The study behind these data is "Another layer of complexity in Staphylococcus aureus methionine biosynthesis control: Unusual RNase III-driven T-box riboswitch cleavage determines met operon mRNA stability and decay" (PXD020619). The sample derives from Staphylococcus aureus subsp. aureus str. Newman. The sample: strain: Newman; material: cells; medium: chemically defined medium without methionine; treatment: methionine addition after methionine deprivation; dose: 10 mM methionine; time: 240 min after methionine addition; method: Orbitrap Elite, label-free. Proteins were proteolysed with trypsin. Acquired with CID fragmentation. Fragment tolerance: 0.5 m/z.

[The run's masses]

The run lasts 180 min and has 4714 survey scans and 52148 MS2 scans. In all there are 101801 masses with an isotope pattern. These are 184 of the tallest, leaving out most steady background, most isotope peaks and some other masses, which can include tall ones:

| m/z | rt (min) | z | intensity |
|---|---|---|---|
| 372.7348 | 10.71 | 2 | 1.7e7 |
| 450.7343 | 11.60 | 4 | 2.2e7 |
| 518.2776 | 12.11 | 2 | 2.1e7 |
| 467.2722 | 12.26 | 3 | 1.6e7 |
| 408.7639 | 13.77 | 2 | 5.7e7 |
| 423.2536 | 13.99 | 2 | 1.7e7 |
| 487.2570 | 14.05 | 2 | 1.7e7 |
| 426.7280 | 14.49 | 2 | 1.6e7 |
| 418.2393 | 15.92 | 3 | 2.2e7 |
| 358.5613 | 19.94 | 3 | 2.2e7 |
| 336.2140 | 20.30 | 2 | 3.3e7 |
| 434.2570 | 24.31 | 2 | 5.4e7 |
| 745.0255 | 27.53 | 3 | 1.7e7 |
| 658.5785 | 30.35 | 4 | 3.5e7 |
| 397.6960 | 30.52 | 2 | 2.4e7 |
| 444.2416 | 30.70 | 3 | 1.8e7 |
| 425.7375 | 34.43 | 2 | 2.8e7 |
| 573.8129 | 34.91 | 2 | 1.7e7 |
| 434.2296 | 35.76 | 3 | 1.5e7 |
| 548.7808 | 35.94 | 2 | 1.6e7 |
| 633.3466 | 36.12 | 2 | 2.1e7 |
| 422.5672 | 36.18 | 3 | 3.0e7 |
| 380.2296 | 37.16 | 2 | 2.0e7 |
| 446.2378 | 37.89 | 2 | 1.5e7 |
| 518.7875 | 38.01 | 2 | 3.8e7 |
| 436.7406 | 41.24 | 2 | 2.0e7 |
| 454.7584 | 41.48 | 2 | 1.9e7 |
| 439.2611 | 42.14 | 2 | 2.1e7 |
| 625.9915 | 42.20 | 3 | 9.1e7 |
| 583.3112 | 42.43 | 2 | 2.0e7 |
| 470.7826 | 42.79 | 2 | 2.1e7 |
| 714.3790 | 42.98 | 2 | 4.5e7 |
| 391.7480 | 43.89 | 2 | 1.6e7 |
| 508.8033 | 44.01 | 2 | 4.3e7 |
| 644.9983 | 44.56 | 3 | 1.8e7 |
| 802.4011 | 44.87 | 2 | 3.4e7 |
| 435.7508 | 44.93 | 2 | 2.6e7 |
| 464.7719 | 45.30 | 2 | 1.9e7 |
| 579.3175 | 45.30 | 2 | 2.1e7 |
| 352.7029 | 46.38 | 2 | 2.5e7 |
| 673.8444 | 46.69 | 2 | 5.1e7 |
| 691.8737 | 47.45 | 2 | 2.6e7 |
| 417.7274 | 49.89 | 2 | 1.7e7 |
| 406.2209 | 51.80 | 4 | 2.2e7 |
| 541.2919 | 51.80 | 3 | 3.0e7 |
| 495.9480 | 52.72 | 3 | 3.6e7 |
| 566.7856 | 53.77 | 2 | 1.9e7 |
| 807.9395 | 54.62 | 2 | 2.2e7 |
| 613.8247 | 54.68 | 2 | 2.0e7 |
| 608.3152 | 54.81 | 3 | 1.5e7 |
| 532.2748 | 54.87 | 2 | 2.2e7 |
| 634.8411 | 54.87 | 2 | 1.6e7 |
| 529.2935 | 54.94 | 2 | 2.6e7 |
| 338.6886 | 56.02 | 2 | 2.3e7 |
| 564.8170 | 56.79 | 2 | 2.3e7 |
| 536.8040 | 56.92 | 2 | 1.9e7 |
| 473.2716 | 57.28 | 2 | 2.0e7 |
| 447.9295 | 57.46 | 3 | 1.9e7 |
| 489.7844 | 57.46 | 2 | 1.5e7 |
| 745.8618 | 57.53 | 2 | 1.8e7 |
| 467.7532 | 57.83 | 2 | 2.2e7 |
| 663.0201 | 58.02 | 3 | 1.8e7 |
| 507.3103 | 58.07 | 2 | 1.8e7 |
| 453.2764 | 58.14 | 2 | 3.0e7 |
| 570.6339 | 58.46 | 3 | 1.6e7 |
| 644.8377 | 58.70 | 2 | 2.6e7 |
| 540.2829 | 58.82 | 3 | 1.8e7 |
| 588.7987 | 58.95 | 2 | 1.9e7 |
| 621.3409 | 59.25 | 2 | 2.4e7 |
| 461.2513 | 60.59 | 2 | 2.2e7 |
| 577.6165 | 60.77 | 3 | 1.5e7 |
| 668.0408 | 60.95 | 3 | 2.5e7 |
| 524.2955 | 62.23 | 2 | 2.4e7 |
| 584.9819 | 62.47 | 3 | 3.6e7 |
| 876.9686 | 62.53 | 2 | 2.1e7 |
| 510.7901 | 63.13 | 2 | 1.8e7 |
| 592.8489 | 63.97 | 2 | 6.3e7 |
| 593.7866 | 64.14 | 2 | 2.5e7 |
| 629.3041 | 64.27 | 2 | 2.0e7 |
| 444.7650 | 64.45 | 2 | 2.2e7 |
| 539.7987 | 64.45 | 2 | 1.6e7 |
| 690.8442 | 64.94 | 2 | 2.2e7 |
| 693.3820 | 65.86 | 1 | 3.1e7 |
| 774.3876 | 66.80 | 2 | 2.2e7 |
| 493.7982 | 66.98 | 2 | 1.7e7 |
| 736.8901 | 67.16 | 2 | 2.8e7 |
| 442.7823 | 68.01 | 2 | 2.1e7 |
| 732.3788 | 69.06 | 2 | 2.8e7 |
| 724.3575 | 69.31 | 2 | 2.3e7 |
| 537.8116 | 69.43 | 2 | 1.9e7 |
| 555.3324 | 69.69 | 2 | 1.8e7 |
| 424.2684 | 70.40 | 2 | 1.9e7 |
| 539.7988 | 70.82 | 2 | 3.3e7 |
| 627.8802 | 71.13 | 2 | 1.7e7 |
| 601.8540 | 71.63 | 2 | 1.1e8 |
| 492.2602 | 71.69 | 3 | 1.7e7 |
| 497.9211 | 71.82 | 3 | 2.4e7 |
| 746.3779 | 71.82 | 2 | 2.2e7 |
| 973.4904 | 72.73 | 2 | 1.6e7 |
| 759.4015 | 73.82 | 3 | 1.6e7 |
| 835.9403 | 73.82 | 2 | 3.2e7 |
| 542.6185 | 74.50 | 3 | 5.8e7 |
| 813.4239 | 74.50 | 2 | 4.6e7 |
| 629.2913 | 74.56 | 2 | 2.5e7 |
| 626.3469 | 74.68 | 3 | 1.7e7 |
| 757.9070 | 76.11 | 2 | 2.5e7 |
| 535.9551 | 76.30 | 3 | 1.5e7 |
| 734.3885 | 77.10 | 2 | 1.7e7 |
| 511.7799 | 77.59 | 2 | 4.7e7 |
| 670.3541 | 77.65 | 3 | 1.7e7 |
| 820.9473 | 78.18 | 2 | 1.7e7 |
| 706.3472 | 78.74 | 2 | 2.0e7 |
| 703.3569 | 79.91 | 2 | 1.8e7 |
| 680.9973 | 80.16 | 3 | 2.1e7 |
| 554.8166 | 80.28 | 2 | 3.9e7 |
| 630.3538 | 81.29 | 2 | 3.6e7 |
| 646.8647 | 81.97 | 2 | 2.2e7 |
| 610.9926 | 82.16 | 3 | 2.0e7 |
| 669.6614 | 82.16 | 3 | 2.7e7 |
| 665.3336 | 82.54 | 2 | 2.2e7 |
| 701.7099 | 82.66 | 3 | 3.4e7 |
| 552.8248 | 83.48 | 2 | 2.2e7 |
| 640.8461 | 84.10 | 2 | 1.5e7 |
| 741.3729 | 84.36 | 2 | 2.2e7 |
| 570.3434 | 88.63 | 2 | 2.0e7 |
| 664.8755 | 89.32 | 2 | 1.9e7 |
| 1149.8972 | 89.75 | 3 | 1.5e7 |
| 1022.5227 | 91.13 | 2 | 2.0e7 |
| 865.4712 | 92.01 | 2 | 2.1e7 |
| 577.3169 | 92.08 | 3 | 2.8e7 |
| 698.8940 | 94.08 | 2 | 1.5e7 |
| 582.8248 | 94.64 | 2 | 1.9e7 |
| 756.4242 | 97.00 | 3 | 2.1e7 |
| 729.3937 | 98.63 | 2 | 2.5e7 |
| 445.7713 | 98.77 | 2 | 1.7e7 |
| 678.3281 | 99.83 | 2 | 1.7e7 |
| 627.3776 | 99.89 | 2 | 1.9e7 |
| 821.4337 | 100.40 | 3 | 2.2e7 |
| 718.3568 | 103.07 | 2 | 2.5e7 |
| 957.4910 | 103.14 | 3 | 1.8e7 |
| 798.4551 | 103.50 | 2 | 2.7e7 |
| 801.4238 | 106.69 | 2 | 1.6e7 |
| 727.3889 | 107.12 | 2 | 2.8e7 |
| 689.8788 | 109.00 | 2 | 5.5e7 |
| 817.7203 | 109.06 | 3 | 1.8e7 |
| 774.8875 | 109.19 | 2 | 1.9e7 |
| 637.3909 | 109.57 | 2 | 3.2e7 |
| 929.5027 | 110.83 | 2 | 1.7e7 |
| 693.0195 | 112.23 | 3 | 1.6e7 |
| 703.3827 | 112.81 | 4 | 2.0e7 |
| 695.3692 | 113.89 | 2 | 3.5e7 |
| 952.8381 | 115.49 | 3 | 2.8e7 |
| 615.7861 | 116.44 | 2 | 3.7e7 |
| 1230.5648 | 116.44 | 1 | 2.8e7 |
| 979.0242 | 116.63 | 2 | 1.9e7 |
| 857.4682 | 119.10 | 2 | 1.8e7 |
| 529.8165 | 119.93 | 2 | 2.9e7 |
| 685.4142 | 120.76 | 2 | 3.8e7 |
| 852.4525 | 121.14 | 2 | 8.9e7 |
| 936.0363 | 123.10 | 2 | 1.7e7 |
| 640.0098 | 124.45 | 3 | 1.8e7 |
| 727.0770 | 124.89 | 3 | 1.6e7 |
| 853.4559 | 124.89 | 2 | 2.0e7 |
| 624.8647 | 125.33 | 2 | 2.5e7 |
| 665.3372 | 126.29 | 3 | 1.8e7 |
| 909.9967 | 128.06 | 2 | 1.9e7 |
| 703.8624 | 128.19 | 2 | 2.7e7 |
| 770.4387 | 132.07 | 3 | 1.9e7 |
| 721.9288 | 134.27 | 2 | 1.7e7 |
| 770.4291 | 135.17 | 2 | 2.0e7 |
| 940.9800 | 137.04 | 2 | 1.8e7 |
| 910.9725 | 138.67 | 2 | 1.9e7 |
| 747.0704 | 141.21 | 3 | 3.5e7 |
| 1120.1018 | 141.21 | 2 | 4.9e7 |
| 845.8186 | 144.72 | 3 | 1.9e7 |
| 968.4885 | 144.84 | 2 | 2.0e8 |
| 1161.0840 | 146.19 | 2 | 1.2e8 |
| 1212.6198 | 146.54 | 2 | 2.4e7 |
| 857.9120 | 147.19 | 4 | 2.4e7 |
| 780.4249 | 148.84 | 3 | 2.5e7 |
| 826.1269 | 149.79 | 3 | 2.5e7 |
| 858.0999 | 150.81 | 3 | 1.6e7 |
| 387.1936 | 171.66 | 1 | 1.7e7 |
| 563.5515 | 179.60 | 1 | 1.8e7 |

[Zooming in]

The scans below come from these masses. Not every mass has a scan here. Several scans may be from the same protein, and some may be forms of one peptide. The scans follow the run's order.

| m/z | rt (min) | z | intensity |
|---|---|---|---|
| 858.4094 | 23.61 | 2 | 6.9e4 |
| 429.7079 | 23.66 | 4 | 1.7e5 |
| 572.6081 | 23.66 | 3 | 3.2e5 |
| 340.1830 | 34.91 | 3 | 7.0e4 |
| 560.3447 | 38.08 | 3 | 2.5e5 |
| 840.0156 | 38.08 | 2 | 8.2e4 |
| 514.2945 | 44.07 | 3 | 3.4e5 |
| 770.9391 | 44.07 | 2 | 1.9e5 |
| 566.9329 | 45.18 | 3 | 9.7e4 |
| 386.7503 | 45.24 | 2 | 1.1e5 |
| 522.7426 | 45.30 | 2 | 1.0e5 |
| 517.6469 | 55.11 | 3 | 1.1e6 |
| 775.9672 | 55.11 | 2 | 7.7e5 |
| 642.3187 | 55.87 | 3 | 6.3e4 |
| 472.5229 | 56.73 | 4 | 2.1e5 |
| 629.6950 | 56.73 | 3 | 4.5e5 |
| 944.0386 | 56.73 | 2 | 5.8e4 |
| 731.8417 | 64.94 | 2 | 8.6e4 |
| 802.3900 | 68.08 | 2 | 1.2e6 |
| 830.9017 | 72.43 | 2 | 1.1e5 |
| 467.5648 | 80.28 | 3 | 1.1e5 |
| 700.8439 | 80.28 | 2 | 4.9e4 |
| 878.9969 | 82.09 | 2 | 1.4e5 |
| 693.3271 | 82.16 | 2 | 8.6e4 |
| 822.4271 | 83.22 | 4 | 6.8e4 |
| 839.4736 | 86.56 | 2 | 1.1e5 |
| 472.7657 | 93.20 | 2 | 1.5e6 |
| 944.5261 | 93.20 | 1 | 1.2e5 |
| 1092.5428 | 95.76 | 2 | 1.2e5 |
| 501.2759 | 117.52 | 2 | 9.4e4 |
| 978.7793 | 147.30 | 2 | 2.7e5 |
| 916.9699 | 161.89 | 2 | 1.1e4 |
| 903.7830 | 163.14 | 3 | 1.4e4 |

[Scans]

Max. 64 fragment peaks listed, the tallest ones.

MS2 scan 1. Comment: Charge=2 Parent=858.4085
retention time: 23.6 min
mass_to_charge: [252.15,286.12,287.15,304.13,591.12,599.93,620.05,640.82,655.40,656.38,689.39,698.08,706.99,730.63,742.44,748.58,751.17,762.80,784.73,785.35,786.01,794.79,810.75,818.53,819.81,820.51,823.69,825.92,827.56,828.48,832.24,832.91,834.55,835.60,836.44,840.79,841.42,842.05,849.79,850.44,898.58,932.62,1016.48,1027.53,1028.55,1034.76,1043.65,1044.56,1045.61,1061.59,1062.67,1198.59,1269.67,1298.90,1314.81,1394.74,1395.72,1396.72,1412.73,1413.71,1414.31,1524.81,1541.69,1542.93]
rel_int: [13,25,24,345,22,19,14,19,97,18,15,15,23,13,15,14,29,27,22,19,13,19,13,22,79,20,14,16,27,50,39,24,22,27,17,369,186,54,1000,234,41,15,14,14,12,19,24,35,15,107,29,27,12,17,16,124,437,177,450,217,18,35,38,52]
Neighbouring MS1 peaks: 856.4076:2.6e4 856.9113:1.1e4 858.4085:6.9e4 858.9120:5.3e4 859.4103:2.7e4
Peptide candidates:
#1 QSGIFRENEHVDER - 0.99
Protein: Large ribosomal subunit assembly factor BipA (bipA, A0A0H3KC48)
Peak assignments: 286.12 (y2-H2O); 304.13 (y2); 655.40 (y5); 656.38 (y5 M+1); 706.99 (b12++); 751.17 (y12++); 818.53 (b7); 849.79 (precursor-H2O++); 898.58 (y7); 1043.65 (b9-H2O); 1044.56 (b9-NH3); 1045.61 (b9-NH3 M+1); 1061.59 (b9); 1062.67 (b9 M+1); 1198.59 (b10); 1394.74 (b12-H2O); 1395.72 (b12-NH3); 1396.72 (b12-NH3 M+1); 1412.73 (b12); 1413.71 (b12 M+1); 1524.81 (b13-NH3); 1541.69 (b13)

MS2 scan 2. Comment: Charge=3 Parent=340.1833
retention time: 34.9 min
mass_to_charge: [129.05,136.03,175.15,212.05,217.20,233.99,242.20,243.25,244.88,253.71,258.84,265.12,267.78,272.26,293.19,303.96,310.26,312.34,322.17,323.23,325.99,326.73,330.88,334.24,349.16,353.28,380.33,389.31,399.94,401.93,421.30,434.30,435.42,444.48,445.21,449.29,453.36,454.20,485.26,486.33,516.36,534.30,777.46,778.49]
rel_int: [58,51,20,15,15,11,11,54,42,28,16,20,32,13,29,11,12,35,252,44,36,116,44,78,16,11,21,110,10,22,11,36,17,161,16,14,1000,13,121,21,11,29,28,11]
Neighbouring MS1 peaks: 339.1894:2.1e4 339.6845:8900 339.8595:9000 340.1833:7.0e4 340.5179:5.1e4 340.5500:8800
Peptide candidates:
#1 IKYEYFR - 0.99
Protein: DNA mismatch repair protein MutL (mutL, A6QGJ5)
Peak assignments: 136.03 (imm(Y)); 243.25 (y3++); 267.78 (b4++); 322.17 (y2); 334.24 (precursor-H2O+++); 380.33 (y5-H2O++); 389.31 (y5++); 444.48 (y6-H2O++); 453.36 (y6++); 485.26 (y3); 486.33 (y3 M+1); 534.30 (b4); 777.46 (y5); 778.49 (y5 M+1)

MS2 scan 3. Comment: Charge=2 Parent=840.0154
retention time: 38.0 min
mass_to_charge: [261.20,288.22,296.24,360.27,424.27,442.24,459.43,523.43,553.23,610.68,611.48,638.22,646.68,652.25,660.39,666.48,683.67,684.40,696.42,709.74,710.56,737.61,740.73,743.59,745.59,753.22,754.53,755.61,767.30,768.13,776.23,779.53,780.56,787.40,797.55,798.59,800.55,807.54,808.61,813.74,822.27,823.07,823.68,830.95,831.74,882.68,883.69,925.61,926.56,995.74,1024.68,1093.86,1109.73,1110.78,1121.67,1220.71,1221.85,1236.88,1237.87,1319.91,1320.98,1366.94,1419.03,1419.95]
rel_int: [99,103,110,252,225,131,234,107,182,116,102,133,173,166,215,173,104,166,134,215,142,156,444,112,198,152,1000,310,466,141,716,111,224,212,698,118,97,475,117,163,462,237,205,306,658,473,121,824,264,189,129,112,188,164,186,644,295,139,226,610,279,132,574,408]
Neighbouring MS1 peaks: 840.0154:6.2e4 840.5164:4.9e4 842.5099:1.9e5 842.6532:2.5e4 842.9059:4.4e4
Peptide candidates:
#1 KALEQNLKPVVVVNK - 0.99
Protein: Large ribosomal subunit assembly factor BipA (bipA, A0A0H3KC48)
Peak assignments: 261.20 (y2); 296.24 (b3-NH3); 360.27 (y3); 424.27 (b4-H2O); 459.43 (y4); 666.48 (b6-H2O); 684.40 (b6); 740.73 (y13++); 754.53 (y7); 755.61 (y7 M+1); 767.30 (b14++ or y14-H2O++); 776.23 (y14++); 779.53 (b7-H2O); 780.56 (b7-NH3); 797.55 (b7); 798.59 (b7 M+1); 830.95 (precursor-H2O++); 882.68 (y8); 883.69 (y8 M+1); 925.61 (b8); 926.56 (b8 M+1); 995.74 (y9); 1109.73 (y10); 1110.78 (y10 M+1); 1121.67 (b10); 1220.71 (b11); 1221.85 (b11 M+1); 1237.87 (y11); 1319.91 (b12); 1320.98 (b12 M+1); 1366.94 (y12); 1419.03 (b13); 1419.95 (b13 M+1)

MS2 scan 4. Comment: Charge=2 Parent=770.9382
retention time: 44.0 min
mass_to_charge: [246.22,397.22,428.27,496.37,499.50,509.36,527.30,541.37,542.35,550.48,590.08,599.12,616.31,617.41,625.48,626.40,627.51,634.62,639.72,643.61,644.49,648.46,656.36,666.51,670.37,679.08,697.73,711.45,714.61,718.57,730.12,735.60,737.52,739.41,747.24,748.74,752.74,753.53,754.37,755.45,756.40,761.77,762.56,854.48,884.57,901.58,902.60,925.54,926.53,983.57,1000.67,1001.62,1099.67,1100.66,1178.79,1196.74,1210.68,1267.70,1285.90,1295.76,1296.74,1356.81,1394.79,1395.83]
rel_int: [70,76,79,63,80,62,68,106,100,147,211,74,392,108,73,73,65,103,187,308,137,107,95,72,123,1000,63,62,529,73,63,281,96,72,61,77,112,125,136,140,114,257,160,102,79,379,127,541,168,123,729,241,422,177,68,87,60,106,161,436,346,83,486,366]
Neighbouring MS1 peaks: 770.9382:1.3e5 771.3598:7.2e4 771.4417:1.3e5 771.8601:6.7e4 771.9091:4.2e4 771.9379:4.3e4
Peptide candidates:
#1 IAAGEVVERPSSVVK - 0.99
Protein: DNA mismatch repair protein MutL (mutL, A6QGJ5)
Peak assignments: 246.22 (y2); 541.37 (b6); 550.48 (y10++); 616.31 (y6); 617.41 (y6 M+1); 634.62 (y12-H2O++); 643.61 (y12++); 648.46 (b13++); 679.08 (y13++); 714.61 (y14++); 755.45 (y7-NH3); 884.57 (y8-NH3); 901.58 (y8); 902.60 (y8 M+1); 925.54 (b9); 926.53 (b9 M+1); 983.57 (y9-NH3); 1000.67 (y9); 1001.62 (y9 M+1); 1099.67 (y10); 1100.66 (y10 M+1); 1178.79 (b12-H2O); 1196.74 (b12); 1210.68 (y11-H2O); 1267.70 (y12-H2O or a13); 1285.90 (y12); 1295.76 (b13); 1296.74 (b13 M+1); 1356.81 (y13); 1394.79 (b14); 1395.83 (b14 M+1)

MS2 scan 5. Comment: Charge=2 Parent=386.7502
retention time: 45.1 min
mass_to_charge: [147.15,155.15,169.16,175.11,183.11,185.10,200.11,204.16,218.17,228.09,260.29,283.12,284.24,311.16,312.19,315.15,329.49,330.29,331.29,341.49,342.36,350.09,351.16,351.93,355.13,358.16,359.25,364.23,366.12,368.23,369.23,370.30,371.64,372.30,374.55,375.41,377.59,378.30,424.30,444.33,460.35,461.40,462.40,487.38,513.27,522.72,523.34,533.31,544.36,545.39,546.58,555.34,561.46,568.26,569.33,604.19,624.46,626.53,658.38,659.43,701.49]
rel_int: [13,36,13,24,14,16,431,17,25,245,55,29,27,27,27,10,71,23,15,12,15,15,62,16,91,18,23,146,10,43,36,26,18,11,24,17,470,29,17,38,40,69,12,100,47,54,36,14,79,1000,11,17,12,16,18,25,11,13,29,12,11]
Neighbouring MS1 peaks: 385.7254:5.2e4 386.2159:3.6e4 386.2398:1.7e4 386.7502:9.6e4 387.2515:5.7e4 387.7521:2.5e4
Peptide candidates:
#1 [+57.0215]-GITILAK - 0.70
Protein: Large ribosomal subunit assembly factor BipA (bipA, A0A0H3KC48), if the peptide is right
Peak assignments: 200.11 (a2); 218.17 (y2); 228.09 (b2); 311.16 (b3-H2O); 377.59 (precursor-H2O++); 444.33 (y4); 545.39 (y5); 546.58 (y5 M+1); 658.38 (y6); 659.43 (y6 M+1)

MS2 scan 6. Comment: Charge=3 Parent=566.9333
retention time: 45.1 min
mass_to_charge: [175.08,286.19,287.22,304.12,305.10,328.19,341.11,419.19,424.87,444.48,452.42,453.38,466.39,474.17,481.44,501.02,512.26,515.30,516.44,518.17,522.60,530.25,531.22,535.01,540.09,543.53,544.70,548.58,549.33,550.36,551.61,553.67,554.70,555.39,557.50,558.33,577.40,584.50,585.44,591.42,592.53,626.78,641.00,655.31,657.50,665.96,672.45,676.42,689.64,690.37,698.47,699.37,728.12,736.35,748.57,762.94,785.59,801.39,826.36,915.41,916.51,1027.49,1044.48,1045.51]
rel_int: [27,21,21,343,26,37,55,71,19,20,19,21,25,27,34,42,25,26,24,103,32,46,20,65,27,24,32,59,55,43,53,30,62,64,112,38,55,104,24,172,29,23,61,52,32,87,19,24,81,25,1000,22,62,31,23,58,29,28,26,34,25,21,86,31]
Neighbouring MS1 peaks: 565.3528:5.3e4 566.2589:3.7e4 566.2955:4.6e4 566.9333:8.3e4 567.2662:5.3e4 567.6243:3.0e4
Relative to scan 1, the neutral mass is about 17.02 Da lighter. Shared peaks include scan 1's y2. Moved by the same mass, divided by the ion's charge: that scan's b7 to 801.39, b9 to 1044.48, b12++ to 698.47.
Peptide candidates:
#1 [-17.0265]-QSGIFRENEHVDER - 0.99
Protein: Large ribosomal subunit assembly factor BipA (bipA, A0A0H3KC48)
Peak assignments: 175.08 (y1); 286.19 (y2-H2O); 304.12 (y2); 419.19 (y3); 518.17 (y4); 591.42 (b10++); 665.96 (y10++); 672.45 (b6); 689.64 (b12-H2O++ or b12-NH3++); 698.47 (b12++); 762.94 (b13++); 801.39 (b7); 915.41 (b8); 916.51 (b8 M+1); 1044.48 (b9); 1045.51 (b9 M+1)

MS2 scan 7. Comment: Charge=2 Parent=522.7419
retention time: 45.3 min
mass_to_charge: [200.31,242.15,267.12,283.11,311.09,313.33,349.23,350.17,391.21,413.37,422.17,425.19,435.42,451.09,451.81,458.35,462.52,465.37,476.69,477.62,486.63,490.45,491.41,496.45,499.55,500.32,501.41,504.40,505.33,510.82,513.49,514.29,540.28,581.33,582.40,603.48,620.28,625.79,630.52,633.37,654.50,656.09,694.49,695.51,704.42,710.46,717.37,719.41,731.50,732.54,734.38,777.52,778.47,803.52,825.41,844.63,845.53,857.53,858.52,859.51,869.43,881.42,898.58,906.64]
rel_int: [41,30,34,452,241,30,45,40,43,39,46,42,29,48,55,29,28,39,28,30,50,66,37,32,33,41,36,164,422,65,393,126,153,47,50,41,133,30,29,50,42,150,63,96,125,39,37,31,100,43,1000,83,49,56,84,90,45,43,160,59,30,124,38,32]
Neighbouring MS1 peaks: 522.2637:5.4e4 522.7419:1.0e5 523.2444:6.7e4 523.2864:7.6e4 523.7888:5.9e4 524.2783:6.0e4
Peptide candidates:
#1 YFNDPNFK - 0.99
Protein: phosphoglycerate mutase (2,3-diphosphoglycerate-dependent) (NWMN_0367, A0A0H3K6X8)
Peak assignments: 283.11 (a2); 311.09 (b2); 391.21 (y3-NH3); 425.19 (b3); 505.33 (y4); 513.49 (precursor-H2O++); 540.28 (b4); 620.28 (y5); 717.37 (y6-NH3); 734.38 (y6); 881.42 (y7)

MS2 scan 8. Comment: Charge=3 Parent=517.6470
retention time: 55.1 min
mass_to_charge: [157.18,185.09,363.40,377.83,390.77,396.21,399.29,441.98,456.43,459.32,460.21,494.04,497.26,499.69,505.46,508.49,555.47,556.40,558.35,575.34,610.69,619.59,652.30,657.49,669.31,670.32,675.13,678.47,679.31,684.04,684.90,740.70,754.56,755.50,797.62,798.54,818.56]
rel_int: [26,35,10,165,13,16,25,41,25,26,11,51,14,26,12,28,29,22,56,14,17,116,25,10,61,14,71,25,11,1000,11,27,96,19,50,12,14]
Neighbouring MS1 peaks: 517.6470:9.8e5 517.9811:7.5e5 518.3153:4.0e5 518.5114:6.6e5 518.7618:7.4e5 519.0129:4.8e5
Compared with scan 3, the neutral mass is about 128.10 Da lighter. The peaks in common include that scan's y4, y7 and y13++. Moved by the same mass: scan 3's b7 to 669.31 (b6 here), b8 to 797.62 (b7 here).
Peptide candidates:
#1 ALEQNLKPVVVVNK - 0.99
Protein: Large ribosomal subunit assembly factor BipA (bipA, A0A0H3KC48)
Peak assignments: 157.18 (a2); 185.09 (b2); 377.83 (y7++); 399.29 (b7++); 441.98 (y8++); 456.43 (y12+++); 459.32 (y4); 460.21 (y4 M+1); 555.47 (y10++); 558.35 (y5); 619.59 (y11++); 652.30 (b6-NH3); 669.31 (b6); 670.32 (b6 M+1); 684.04 (y12++); 740.70 (y13++); 754.56 (y7); 755.50 (y7 M+1); 797.62 (b7); 798.54 (b7 M+1)

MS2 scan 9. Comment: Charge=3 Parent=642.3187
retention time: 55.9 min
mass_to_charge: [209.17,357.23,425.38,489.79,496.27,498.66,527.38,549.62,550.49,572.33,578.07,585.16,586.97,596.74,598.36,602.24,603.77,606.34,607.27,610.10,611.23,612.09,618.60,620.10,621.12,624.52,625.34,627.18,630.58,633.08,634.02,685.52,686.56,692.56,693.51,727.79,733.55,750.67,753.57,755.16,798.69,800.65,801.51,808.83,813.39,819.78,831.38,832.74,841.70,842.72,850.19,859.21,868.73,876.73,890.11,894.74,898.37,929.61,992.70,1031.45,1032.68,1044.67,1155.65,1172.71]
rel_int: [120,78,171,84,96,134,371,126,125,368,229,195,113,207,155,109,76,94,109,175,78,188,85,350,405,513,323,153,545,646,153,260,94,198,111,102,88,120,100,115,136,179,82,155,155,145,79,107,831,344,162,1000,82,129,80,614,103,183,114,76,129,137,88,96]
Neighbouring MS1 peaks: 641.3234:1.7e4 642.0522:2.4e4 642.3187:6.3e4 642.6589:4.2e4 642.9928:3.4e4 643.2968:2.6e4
Peptide candidates:
#1 HATSKLDQDEDLFHIR - 0.90
Protein: DNA mismatch repair protein MutL (mutL, A6QGJ5)
Peak assignments: 209.17 (b2); 425.38 (y3); 489.79 (b9-H2O++); 572.33 (y4); 586.97 (y9++); 612.09 (b11-H2O++); 621.12 (b11++); 685.52 (y5); 686.56 (y5 M+1); 753.57 (b7); 800.65 (y6); 801.51 (y6 M+1); 808.83 (y13++); 819.78 (b14++); 850.19 (y14-H2O++); 859.21 (y14++); 894.74 (y15++); 929.61 (y7); 1044.67 (y8); 1155.65 (y9-NH3); 1172.71 (y9)

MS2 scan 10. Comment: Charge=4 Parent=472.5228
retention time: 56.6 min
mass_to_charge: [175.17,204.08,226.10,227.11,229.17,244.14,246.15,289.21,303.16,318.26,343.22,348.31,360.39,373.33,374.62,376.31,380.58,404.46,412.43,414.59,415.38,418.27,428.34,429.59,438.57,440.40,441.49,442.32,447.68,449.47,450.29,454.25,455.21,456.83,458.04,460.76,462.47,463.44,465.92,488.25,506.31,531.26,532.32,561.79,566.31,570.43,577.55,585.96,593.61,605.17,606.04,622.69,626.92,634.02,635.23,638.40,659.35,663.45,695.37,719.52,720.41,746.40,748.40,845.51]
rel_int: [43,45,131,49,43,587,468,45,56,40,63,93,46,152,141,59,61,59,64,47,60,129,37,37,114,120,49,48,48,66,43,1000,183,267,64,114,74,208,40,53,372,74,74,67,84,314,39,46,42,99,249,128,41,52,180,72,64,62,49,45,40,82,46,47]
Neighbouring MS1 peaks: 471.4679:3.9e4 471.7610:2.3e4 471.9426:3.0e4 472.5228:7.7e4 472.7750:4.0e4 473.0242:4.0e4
Peptide candidates:
#1 REGYELQVSKPQVIIK - 0.99
Protein: Large ribosomal subunit assembly factor BipA (bipA, A0A0H3KC48)
Peak assignments: 343.22 (b3); 373.33 (y3); 374.62 (b6++ or y10-H2O+++); 454.25 (y4-H2O); 455.21 (y4-H2O M+1); 456.83 (y8++); 506.31 (b4 or y9++); 570.43 (y10++); 626.92 (y11++); 635.23 (b5); 748.40 (b6)

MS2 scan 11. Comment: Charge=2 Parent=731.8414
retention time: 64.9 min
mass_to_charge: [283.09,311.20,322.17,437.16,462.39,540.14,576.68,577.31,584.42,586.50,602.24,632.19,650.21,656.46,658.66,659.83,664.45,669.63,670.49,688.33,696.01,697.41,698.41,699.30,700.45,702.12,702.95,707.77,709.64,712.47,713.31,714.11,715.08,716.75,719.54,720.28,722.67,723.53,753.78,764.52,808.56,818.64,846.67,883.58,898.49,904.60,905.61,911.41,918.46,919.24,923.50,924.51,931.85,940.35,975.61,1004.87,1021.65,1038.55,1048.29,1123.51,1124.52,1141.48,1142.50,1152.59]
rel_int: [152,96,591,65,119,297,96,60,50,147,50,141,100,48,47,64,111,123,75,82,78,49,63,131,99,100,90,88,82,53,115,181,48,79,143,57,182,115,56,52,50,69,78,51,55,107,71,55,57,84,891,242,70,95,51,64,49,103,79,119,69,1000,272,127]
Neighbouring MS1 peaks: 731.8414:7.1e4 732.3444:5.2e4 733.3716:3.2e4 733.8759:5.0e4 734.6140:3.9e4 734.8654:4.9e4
Compared with scan 7, this peptide measures about 418.20 Da heavier. Shared peaks include that scan's b2 and b4. Moved by the same mass: scan 7's y4 to 923.50 (y7 here), y5 to 1038.55 (y8 here), y6 to 1152.59 (y9 here).
Peptide candidates:
#1 YFNDPNFKDFR - 0.99
Protein: phosphoglycerate mutase (2,3-diphosphoglycerate-dependent) (NWMN_0367, A0A0H3K6X8)
Peak assignments: 283.09 (a2); 311.20 (b2); 322.17 (y2); 437.16 (y3); 462.39 (y7++); 540.14 (b4); 712.47 (y5); 722.67 (precursor-H2O++); 808.56 (y6-H2O); 898.49 (b7); 923.50 (y7); 924.51 (y7 M+1); 1038.55 (y8); 1123.51 (b9-H2O); 1141.48 (b9); 1142.50 (b9 M+1); 1152.59 (y9)

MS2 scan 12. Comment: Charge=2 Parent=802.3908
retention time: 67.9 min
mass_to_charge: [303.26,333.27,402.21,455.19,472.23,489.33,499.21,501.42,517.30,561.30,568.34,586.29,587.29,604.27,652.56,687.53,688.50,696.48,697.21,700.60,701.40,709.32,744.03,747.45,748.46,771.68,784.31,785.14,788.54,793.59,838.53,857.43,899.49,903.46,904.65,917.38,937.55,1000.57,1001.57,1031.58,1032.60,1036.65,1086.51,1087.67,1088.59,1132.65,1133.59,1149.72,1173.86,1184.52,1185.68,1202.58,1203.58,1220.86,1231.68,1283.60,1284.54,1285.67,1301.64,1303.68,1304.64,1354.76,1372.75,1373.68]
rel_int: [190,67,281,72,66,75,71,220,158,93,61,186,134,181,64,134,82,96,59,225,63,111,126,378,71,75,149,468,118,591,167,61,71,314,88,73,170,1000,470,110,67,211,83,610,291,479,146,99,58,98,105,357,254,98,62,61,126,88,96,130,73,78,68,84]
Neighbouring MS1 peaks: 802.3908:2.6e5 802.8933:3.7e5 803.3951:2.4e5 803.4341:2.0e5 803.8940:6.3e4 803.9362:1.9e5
Peptide candidates:
#1 VSNTDSPDTWVVAGR - 0.99
Protein: Large ribosomal subunit assembly factor BipA (bipA, A0A0H3KC48)
Peak assignments: 303.26 (y3); 402.21 (b4 or y4); 489.33 (a5); 499.21 (b5-H2O); 501.42 (y5); 517.30 (b5); 586.29 (b6-H2O); 604.27 (b6); 652.56 (y12++); 687.53 (y6); 701.40 (b7); 709.32 (y13++); 744.03 (y14-H2O++); 788.54 (y7); 793.59 (precursor-H2O++); 899.49 (b9-H2O); 903.46 (y8); 904.65 (y8 M+1); 917.38 (b9); 1000.57 (y9); 1001.57 (y9 M+1); 1086.51 (b10-NH3); 1087.67 (y10); 1088.59 (y10 M+1); 1184.52 (b11-H2O); 1185.68 (y11-NH3 or b11-NH3); 1202.58 (y11); 1203.58 (y11 M+1); 1283.60 (b12-H2O); 1284.54 (b12-NH3); 1301.64 (b12); 1303.68 (y12); 1304.64 (y12 M+1); 1354.76 (b13-H2O); 1372.75 (b13)

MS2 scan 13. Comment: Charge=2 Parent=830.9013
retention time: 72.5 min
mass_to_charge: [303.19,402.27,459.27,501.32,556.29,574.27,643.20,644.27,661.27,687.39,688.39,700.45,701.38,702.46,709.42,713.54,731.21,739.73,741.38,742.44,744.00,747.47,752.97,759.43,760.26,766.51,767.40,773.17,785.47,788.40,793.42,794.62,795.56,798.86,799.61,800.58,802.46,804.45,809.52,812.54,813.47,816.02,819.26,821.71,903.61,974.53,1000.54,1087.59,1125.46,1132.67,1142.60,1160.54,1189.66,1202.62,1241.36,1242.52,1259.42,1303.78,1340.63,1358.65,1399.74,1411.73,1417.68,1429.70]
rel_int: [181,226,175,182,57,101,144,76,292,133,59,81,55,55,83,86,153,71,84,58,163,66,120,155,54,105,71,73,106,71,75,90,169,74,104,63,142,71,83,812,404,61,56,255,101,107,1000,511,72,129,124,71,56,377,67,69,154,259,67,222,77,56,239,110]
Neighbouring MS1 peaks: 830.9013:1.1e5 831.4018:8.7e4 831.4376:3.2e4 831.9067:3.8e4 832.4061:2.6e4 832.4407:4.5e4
Compared with scan 12, this peptide measures about 57.02 Da heavier. Shared peaks include scan 12's y6, y7, y8, y9, y10, y11, y12 and y13++. Moved by the same mass: that scan's b5 to 574.27, b6 to 661.27, b9 to 974.53, b12 to 1358.65, b13 to 1429.70.
Peptide candidates:
#1 [+57.0215]-VSNTDSPDTWVVAGR - 0.80
Protein: Large ribosomal subunit assembly factor BipA (bipA, A0A0H3KC48), if the peptide is right
Peak assignments: 303.19 (y3); 402.27 (y4); 459.27 (b4); 501.32 (y5); 556.29 (b5-H2O); 574.27 (b5); 643.20 (b6-H2O); 661.27 (b6); 687.39 (y6); 688.39 (y6 M+1); 700.45 (y13-H2O++); 709.42 (y13++); 741.38 (b7-NH3); 752.97 (y14++); 788.40 (y7); 903.61 (y8); 974.53 (b9); 1000.54 (y9); 1087.59 (y10); 1160.54 (b10); 1202.62 (y11); 1242.52 (b11-NH3); 1303.78 (y12); 1340.63 (b12-H2O); 1358.65 (b12); 1399.74 (y13-H2O); 1411.73 (b13-H2O); 1417.68 (y13); 1429.70 (b13)

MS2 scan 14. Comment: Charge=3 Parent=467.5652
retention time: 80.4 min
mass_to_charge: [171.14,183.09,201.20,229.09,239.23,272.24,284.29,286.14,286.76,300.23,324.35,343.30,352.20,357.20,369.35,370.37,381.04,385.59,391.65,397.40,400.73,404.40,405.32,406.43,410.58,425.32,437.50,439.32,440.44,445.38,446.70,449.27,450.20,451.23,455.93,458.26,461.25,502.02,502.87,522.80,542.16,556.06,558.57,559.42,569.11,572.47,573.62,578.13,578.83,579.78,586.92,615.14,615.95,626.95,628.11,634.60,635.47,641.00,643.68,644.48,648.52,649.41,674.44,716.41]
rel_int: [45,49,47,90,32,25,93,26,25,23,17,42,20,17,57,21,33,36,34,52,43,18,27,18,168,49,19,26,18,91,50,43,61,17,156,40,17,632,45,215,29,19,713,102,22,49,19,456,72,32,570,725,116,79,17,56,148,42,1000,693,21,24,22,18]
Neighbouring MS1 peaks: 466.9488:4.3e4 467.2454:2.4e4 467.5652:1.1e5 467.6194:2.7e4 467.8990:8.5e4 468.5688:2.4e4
Relative to scan 9, the neutral mass is about 524.26 Da lighter. Shared peaks include scan 9's y3, y4 and y9++. Moved by the same mass: scan 9's b7 to 229.09 (b2 here).
Peptide candidates:
#1 LDQDEDLFHIR - 0.99
Protein: DNA mismatch repair protein MutL (mutL, A6QGJ5)
Peak assignments: 201.20 (a2); 229.09 (b2); 400.73 (y6++); 425.32 (y3); 522.80 (y8++); 572.47 (y4); 573.62 (y4 M+1); 586.92 (y9++); 635.47 (y10-H2O++)

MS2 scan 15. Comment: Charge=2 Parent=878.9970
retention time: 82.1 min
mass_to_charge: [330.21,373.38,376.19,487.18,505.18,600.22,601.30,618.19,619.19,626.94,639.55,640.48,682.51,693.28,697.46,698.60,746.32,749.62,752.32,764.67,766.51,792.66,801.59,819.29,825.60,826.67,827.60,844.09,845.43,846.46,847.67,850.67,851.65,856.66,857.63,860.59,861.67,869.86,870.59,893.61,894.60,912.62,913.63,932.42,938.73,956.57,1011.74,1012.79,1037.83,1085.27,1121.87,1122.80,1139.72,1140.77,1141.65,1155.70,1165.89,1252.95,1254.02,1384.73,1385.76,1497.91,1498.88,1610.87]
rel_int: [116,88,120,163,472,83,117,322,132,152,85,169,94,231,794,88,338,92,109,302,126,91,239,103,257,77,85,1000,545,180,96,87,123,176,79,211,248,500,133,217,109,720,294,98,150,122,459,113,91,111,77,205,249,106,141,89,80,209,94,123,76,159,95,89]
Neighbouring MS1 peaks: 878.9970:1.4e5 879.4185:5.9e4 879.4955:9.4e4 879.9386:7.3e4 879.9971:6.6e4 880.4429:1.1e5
Compared with scan 10, this peptide measures about 130.08 Da lighter. Shared peaks include scan 10's y3 and y11++. Moved by the same mass: that scan's b5 to 505.18 (b4 here), b6 to 618.19 (b5 here).
Peptide candidates:
#1 [+26.0157]-EGYELQVSKPQVIIK - 0.90
Protein: Large ribosomal subunit assembly factor BipA (bipA, A0A0H3KC48)
Peak assignments: 373.38 (y3); 376.19 (b3); 487.18 (b4-H2O); 505.18 (b4); 600.22 (b5-H2O); 618.19 (b5); 619.19 (b5 M+1); 626.94 (y11++); 697.46 (y6); 698.60 (y6 M+1); 746.32 (b6); 749.62 (b13++); 792.66 (y14-H2O++); 801.59 (y14++); 825.60 (y7); 826.67 (y7 M+1); 845.43 (b7); 846.46 (b7 M+1); 869.86 (precursor-H2O++); 912.62 (y8); 913.63 (y8 M+1); 932.42 (b8); 1011.74 (y9); 1012.79 (y9 M+1); 1121.87 (y10-H2O); 1139.72 (y10); 1140.77 (y10 M+1); 1252.95 (y11); 1254.02 (y11 M+1); 1384.73 (b12); 1385.76 (b12 M+1); 1497.91 (b13); 1498.88 (b13 M+1); 1610.87 (b14)

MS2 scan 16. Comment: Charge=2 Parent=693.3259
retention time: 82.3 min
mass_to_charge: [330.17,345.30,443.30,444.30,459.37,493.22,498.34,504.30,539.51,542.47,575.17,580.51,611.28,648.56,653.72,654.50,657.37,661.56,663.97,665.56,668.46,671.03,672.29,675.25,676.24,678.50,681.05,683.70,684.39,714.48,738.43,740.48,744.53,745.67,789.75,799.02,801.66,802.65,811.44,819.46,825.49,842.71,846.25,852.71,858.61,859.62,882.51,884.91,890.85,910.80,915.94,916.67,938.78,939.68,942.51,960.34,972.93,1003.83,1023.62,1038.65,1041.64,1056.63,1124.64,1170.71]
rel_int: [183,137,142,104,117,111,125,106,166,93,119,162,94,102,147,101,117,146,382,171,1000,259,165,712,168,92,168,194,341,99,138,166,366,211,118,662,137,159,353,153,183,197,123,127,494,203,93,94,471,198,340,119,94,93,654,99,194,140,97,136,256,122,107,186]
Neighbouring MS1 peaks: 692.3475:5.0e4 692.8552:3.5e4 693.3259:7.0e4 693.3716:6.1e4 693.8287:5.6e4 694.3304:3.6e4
Peptide candidates:
#1 TNEVMAEIYGMK - 0.90
Protein: DNA mismatch repair protein MutL (mutL, A6QGJ5)
Peak assignments: 345.30 (b3); 498.34 (y4); 575.17 (b5); 611.28 (y5); 684.39 (precursor-H2O++); 740.48 (y6); 811.44 (y7); 942.51 (y8); 1023.62 (y9-H2O or a9); 1041.64 (y9); 1170.71 (y10)

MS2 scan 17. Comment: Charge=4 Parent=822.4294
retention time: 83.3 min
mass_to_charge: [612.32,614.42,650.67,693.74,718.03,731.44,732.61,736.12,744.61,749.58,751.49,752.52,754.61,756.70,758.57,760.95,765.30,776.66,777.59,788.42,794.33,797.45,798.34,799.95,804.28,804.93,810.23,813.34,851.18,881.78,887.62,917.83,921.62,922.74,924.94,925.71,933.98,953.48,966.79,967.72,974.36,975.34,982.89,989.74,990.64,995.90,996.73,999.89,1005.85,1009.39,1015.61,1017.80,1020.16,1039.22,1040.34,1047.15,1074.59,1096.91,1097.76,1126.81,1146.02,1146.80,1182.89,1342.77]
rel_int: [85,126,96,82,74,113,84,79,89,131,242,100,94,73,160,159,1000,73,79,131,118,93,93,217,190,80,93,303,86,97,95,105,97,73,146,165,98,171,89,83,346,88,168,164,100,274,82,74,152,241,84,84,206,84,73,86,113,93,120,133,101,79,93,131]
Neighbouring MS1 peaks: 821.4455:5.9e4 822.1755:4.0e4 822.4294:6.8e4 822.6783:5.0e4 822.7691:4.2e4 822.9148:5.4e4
Peptide candidates:
#1 VEHFMNHVVNEDTQKDDIVIVAHQVVIR isolated at M+2 - 0.90
Protein: phosphoglycerate mutase (2,3-diphosphoglycerate-dependent) (NWMN_0367, A0A0H3K6X8)
Peak assignments: 614.42 (y5); 751.49 (y6); 752.52 (y6 M+1); 917.83 (y16++); 921.62 (y8); 922.74 (y8 M+1); 999.89 (b26+++); 1020.16 (b17++); 1096.91 (y19++); 1182.89 (b20++)

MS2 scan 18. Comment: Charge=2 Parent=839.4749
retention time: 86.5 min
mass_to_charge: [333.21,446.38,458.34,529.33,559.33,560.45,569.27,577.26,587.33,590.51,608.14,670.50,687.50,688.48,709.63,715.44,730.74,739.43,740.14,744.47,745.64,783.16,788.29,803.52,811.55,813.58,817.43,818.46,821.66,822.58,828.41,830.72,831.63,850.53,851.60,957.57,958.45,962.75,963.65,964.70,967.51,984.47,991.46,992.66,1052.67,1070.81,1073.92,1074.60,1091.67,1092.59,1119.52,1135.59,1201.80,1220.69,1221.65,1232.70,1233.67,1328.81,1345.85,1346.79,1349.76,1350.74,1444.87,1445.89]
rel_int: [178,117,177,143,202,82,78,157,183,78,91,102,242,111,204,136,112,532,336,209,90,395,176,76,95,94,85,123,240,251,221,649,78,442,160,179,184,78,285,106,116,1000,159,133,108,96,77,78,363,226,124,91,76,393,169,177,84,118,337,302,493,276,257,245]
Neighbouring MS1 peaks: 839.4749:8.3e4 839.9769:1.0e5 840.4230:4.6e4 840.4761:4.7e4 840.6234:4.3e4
Peptide candidates:
#1 LSKEEQLYQLIVSK - 0.99
Protein: DNA mismatch repair protein MutL (mutL, A6QGJ5)
Peak assignments: 333.21 (y3); 446.38 (y4); 458.34 (b4); 559.33 (y5 or a5); 569.27 (b5-H2O); 587.33 (b5); 670.50 (y6-NH3); 687.50 (y6); 688.48 (y6 M+1); 715.44 (b6); 739.43 (y12++); 783.16 (y13++); 828.41 (b7); 830.72 (precursor-H2O++); 850.53 (y7); 851.60 (y7 M+1); 963.65 (y8); 964.70 (y8 M+1); 991.46 (b8); 1074.60 (y9-NH3); 1091.67 (y9); 1092.59 (y9 M+1); 1119.52 (b9); 1220.69 (y10); 1221.65 (y10 M+1); 1232.70 (b10); 1233.67 (b10 M+1); 1328.81 (b11-NH3); 1345.85 (b11); 1346.79 (b11 M+1); 1349.76 (y11); 1350.74 (y11 M+1); 1444.87 (b12); 1445.89 (b12 M+1)

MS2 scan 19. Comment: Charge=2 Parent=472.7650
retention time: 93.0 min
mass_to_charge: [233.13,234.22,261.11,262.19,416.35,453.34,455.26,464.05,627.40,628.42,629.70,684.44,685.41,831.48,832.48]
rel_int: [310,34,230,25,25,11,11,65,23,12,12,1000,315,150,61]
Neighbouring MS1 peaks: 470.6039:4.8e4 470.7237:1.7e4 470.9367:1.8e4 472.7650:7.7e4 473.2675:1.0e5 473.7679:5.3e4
Peptide candidates:
#1 IFGYFGLK - 0.99
Protein: Large ribosomal subunit assembly factor BipA (bipA, A0A0H3KC48)
Peak assignments: 233.13 (a2); 261.11 (b2); 416.35 (y7++); 464.05 (precursor-H2O++); 627.40 (y5); 684.44 (y6); 831.48 (y7); 832.48 (y7 M+1)

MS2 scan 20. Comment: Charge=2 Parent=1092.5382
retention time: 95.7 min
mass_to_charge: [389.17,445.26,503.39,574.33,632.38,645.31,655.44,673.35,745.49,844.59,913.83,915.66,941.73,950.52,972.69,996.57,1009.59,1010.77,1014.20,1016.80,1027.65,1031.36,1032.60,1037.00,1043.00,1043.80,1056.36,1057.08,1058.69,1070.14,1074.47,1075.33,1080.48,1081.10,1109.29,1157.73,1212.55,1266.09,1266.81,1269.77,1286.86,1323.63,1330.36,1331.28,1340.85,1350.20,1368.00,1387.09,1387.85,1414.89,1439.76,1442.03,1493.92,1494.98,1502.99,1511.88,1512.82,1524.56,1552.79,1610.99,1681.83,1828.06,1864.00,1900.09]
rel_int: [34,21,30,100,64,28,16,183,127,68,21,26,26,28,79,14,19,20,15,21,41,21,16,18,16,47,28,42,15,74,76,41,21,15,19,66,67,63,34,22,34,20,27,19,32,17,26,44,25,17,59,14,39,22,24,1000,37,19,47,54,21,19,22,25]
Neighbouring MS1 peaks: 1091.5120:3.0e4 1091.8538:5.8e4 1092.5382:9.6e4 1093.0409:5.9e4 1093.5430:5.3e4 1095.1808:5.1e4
Peptide candidates:
#1 [+57.0215]-VQC[+57.0215]EVPQENAGAVIESLGAR - 0.70
Protein: Large ribosomal subunit assembly factor BipA (bipA, A0A0H3KC48), if the peptide is right
Peak assignments: 445.26 (b3); 503.39 (y5); 574.33 (b4); 632.38 (y6); 645.31 (a5); 655.44 (b5-H2O); 673.35 (b5); 745.49 (y7); 844.59 (y8); 915.66 (y9); 950.52 (y18++); 972.69 (y10); 1009.59 (b8-H2O); 1027.65 (b8); 1043.80 (y11); 1157.73 (y12); 1212.55 (b10); 1286.86 (y13); 1323.63 (b12-NH3); 1439.76 (b13); 1493.92 (y15-H2O); 1494.98 (y15-H2O M+1); 1511.88 (y15); 1512.82 (y15 M+1); 1552.79 (b14); 1610.99 (y16); 1681.83 (b15); 1864.00 (b17-H2O); 1900.09 (y18)

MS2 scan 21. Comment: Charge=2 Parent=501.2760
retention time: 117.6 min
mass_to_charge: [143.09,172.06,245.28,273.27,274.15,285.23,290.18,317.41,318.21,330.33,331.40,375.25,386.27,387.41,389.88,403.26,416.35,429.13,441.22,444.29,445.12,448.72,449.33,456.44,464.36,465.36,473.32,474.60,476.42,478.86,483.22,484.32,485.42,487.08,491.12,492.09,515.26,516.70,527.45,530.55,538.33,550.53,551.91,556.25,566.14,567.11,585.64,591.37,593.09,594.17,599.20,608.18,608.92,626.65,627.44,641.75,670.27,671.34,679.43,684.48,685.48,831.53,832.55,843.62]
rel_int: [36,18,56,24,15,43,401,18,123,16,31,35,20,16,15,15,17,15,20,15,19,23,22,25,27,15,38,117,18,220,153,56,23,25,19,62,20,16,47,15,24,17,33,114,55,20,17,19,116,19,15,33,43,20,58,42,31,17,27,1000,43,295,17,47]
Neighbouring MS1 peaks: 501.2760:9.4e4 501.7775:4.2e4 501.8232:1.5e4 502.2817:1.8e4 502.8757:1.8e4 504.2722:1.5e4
Compared with scan 19, the neutral mass is about 57.02 Da heavier. The peaks in common include scan 19's y5, y6 and y7. Moved by the same mass: scan 19's b2 to 318.21.
Peptide candidates:
#1 [+57.0215]-IFGYFGLK - 0.85
Protein: Large ribosomal subunit assembly factor BipA (bipA, A0A0H3KC48)
Peak assignments: 290.18 (a2); 318.21 (b2); 375.25 (b3); 464.36 (y4); 538.33 (b4); 627.44 (y5); 684.48 (y6); 831.53 (y7); 832.55 (y7 M+1)

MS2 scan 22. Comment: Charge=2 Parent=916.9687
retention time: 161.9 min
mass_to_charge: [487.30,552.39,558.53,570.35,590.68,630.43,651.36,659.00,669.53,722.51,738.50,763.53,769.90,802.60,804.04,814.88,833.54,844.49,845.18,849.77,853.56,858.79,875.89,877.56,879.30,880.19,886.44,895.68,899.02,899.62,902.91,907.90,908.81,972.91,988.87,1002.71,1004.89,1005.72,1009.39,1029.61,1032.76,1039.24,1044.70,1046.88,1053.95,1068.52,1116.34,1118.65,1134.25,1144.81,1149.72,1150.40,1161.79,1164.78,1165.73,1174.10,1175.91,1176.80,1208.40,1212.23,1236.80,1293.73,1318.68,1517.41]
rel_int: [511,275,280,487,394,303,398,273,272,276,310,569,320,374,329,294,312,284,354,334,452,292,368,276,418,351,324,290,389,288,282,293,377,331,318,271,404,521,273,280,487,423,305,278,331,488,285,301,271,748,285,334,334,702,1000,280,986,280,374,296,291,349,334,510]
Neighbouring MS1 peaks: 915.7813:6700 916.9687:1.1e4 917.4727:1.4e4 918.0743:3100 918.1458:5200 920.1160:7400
Peptide candidates: unassigned

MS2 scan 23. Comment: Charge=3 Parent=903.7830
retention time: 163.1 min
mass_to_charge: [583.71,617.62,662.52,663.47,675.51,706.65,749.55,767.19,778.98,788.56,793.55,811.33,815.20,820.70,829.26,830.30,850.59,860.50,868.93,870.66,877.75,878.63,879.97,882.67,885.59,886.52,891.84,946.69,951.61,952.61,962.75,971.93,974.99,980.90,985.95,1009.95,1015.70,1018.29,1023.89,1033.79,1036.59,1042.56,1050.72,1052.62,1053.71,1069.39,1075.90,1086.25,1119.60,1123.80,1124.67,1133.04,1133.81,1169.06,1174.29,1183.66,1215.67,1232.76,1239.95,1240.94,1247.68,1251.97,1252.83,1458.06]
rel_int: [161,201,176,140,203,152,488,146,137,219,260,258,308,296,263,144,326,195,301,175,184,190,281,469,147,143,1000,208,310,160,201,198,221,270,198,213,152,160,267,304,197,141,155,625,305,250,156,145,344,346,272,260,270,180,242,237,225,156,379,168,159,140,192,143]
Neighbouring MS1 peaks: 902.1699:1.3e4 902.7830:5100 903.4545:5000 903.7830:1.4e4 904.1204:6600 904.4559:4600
Peptide candidates: unknown

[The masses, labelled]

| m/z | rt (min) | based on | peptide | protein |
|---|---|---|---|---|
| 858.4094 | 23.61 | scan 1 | QSGIFRENEHVDER | bipA |
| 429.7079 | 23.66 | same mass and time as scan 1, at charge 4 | QSGIFRENEHVDER | bipA |
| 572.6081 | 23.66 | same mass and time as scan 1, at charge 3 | QSGIFRENEHVDER | bipA |
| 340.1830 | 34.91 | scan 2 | IKYEYFR | mutL |
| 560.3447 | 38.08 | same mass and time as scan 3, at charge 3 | KALEQNLKPVVVVNK | bipA |
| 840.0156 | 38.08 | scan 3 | KALEQNLKPVVVVNK | bipA |
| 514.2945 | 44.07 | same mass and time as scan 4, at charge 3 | IAAGEVVERPSSVVK | mutL |
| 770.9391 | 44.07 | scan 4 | IAAGEVVERPSSVVK | mutL |
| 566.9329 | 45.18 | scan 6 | [-17.0265]-QSGIFRENEHVDER | bipA |
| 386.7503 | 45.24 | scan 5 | [+57.0215]-GITILAK (uncertain) | bipA, if the peptide is right |
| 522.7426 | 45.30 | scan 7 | YFNDPNFK | phosphoglycerate mutase (2,3-diphosphoglycerate-dependent) (A0A0H3K6X8) |
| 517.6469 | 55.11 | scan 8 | ALEQNLKPVVVVNK | bipA |
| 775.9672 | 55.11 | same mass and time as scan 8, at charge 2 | ALEQNLKPVVVVNK | bipA |
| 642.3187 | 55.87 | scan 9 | HATSKLDQDEDLFHIR | mutL |
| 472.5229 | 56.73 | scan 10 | REGYELQVSKPQVIIK | bipA |
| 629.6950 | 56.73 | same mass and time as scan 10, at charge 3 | REGYELQVSKPQVIIK | bipA |
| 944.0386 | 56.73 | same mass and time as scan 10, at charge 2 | REGYELQVSKPQVIIK | bipA |
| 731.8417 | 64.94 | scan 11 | YFNDPNFKDFR | phosphoglycerate mutase (2,3-diphosphoglycerate-dependent) (A0A0H3K6X8) |
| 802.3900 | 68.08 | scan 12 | VSNTDSPDTWVVAGR | bipA |
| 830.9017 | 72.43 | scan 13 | [+57.0215]-VSNTDSPDTWVVAGR (uncertain) | bipA, if the peptide is right |
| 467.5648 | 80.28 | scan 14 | LDQDEDLFHIR | mutL |
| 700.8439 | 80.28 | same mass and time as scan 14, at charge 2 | LDQDEDLFHIR | mutL |
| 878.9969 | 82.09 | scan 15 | [+26.0157]-EGYELQVSKPQVIIK | bipA |
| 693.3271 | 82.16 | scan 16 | TNEVMAEIYGMK | mutL |
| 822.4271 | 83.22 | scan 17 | VEHFMNHVVNEDTQKDDIVIVAHQVVIR isolated at M+2 | phosphoglycerate mutase (2,3-diphosphoglycerate-dependent) (A0A0H3K6X8) |
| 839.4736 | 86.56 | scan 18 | LSKEEQLYQLIVSK | mutL |
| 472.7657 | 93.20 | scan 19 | IFGYFGLK | bipA |
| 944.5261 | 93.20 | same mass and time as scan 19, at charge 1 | IFGYFGLK | bipA |
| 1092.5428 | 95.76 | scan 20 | [+57.0215]-VQC[+57.0215]EVPQENAGAVIESLGAR (uncertain) | bipA, if the peptide is right |
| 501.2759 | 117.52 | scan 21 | [+57.0215]-IFGYFGLK | bipA |
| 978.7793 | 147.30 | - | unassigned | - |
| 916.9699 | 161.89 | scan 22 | unassigned | - |
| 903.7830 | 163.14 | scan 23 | unassigned | - |

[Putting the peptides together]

- Scans 1, 3, 6, 8, 10, 12, 15, 19 and 21: 7 peptides of Large ribosomal subunit assembly factor BipA (bipA, A0A0H3KC48). These scans cover residues 31-44, 118-132, 257-264, 350-364 and 378-393 of its 615 residues. Scans 5, 13 and 20 may belong here too.
- Scans 2, 4, 9, 14, 16 and 18: 6 peptides of DNA mismatch repair protein MutL (mutL, A6QGJ5). These scans cover residues 15-29, 76-91, 204-215, 307-320 and 512-518 of its 669 residues.
- Scans 7, 11 and 17: 3 peptides of phosphoglycerate mutase (2,3-diphosphoglycerate-dependent) (NWMN_0367, A0A0H3K6X8). These scans cover residues 108-118 and 138-165 of its 193 residues.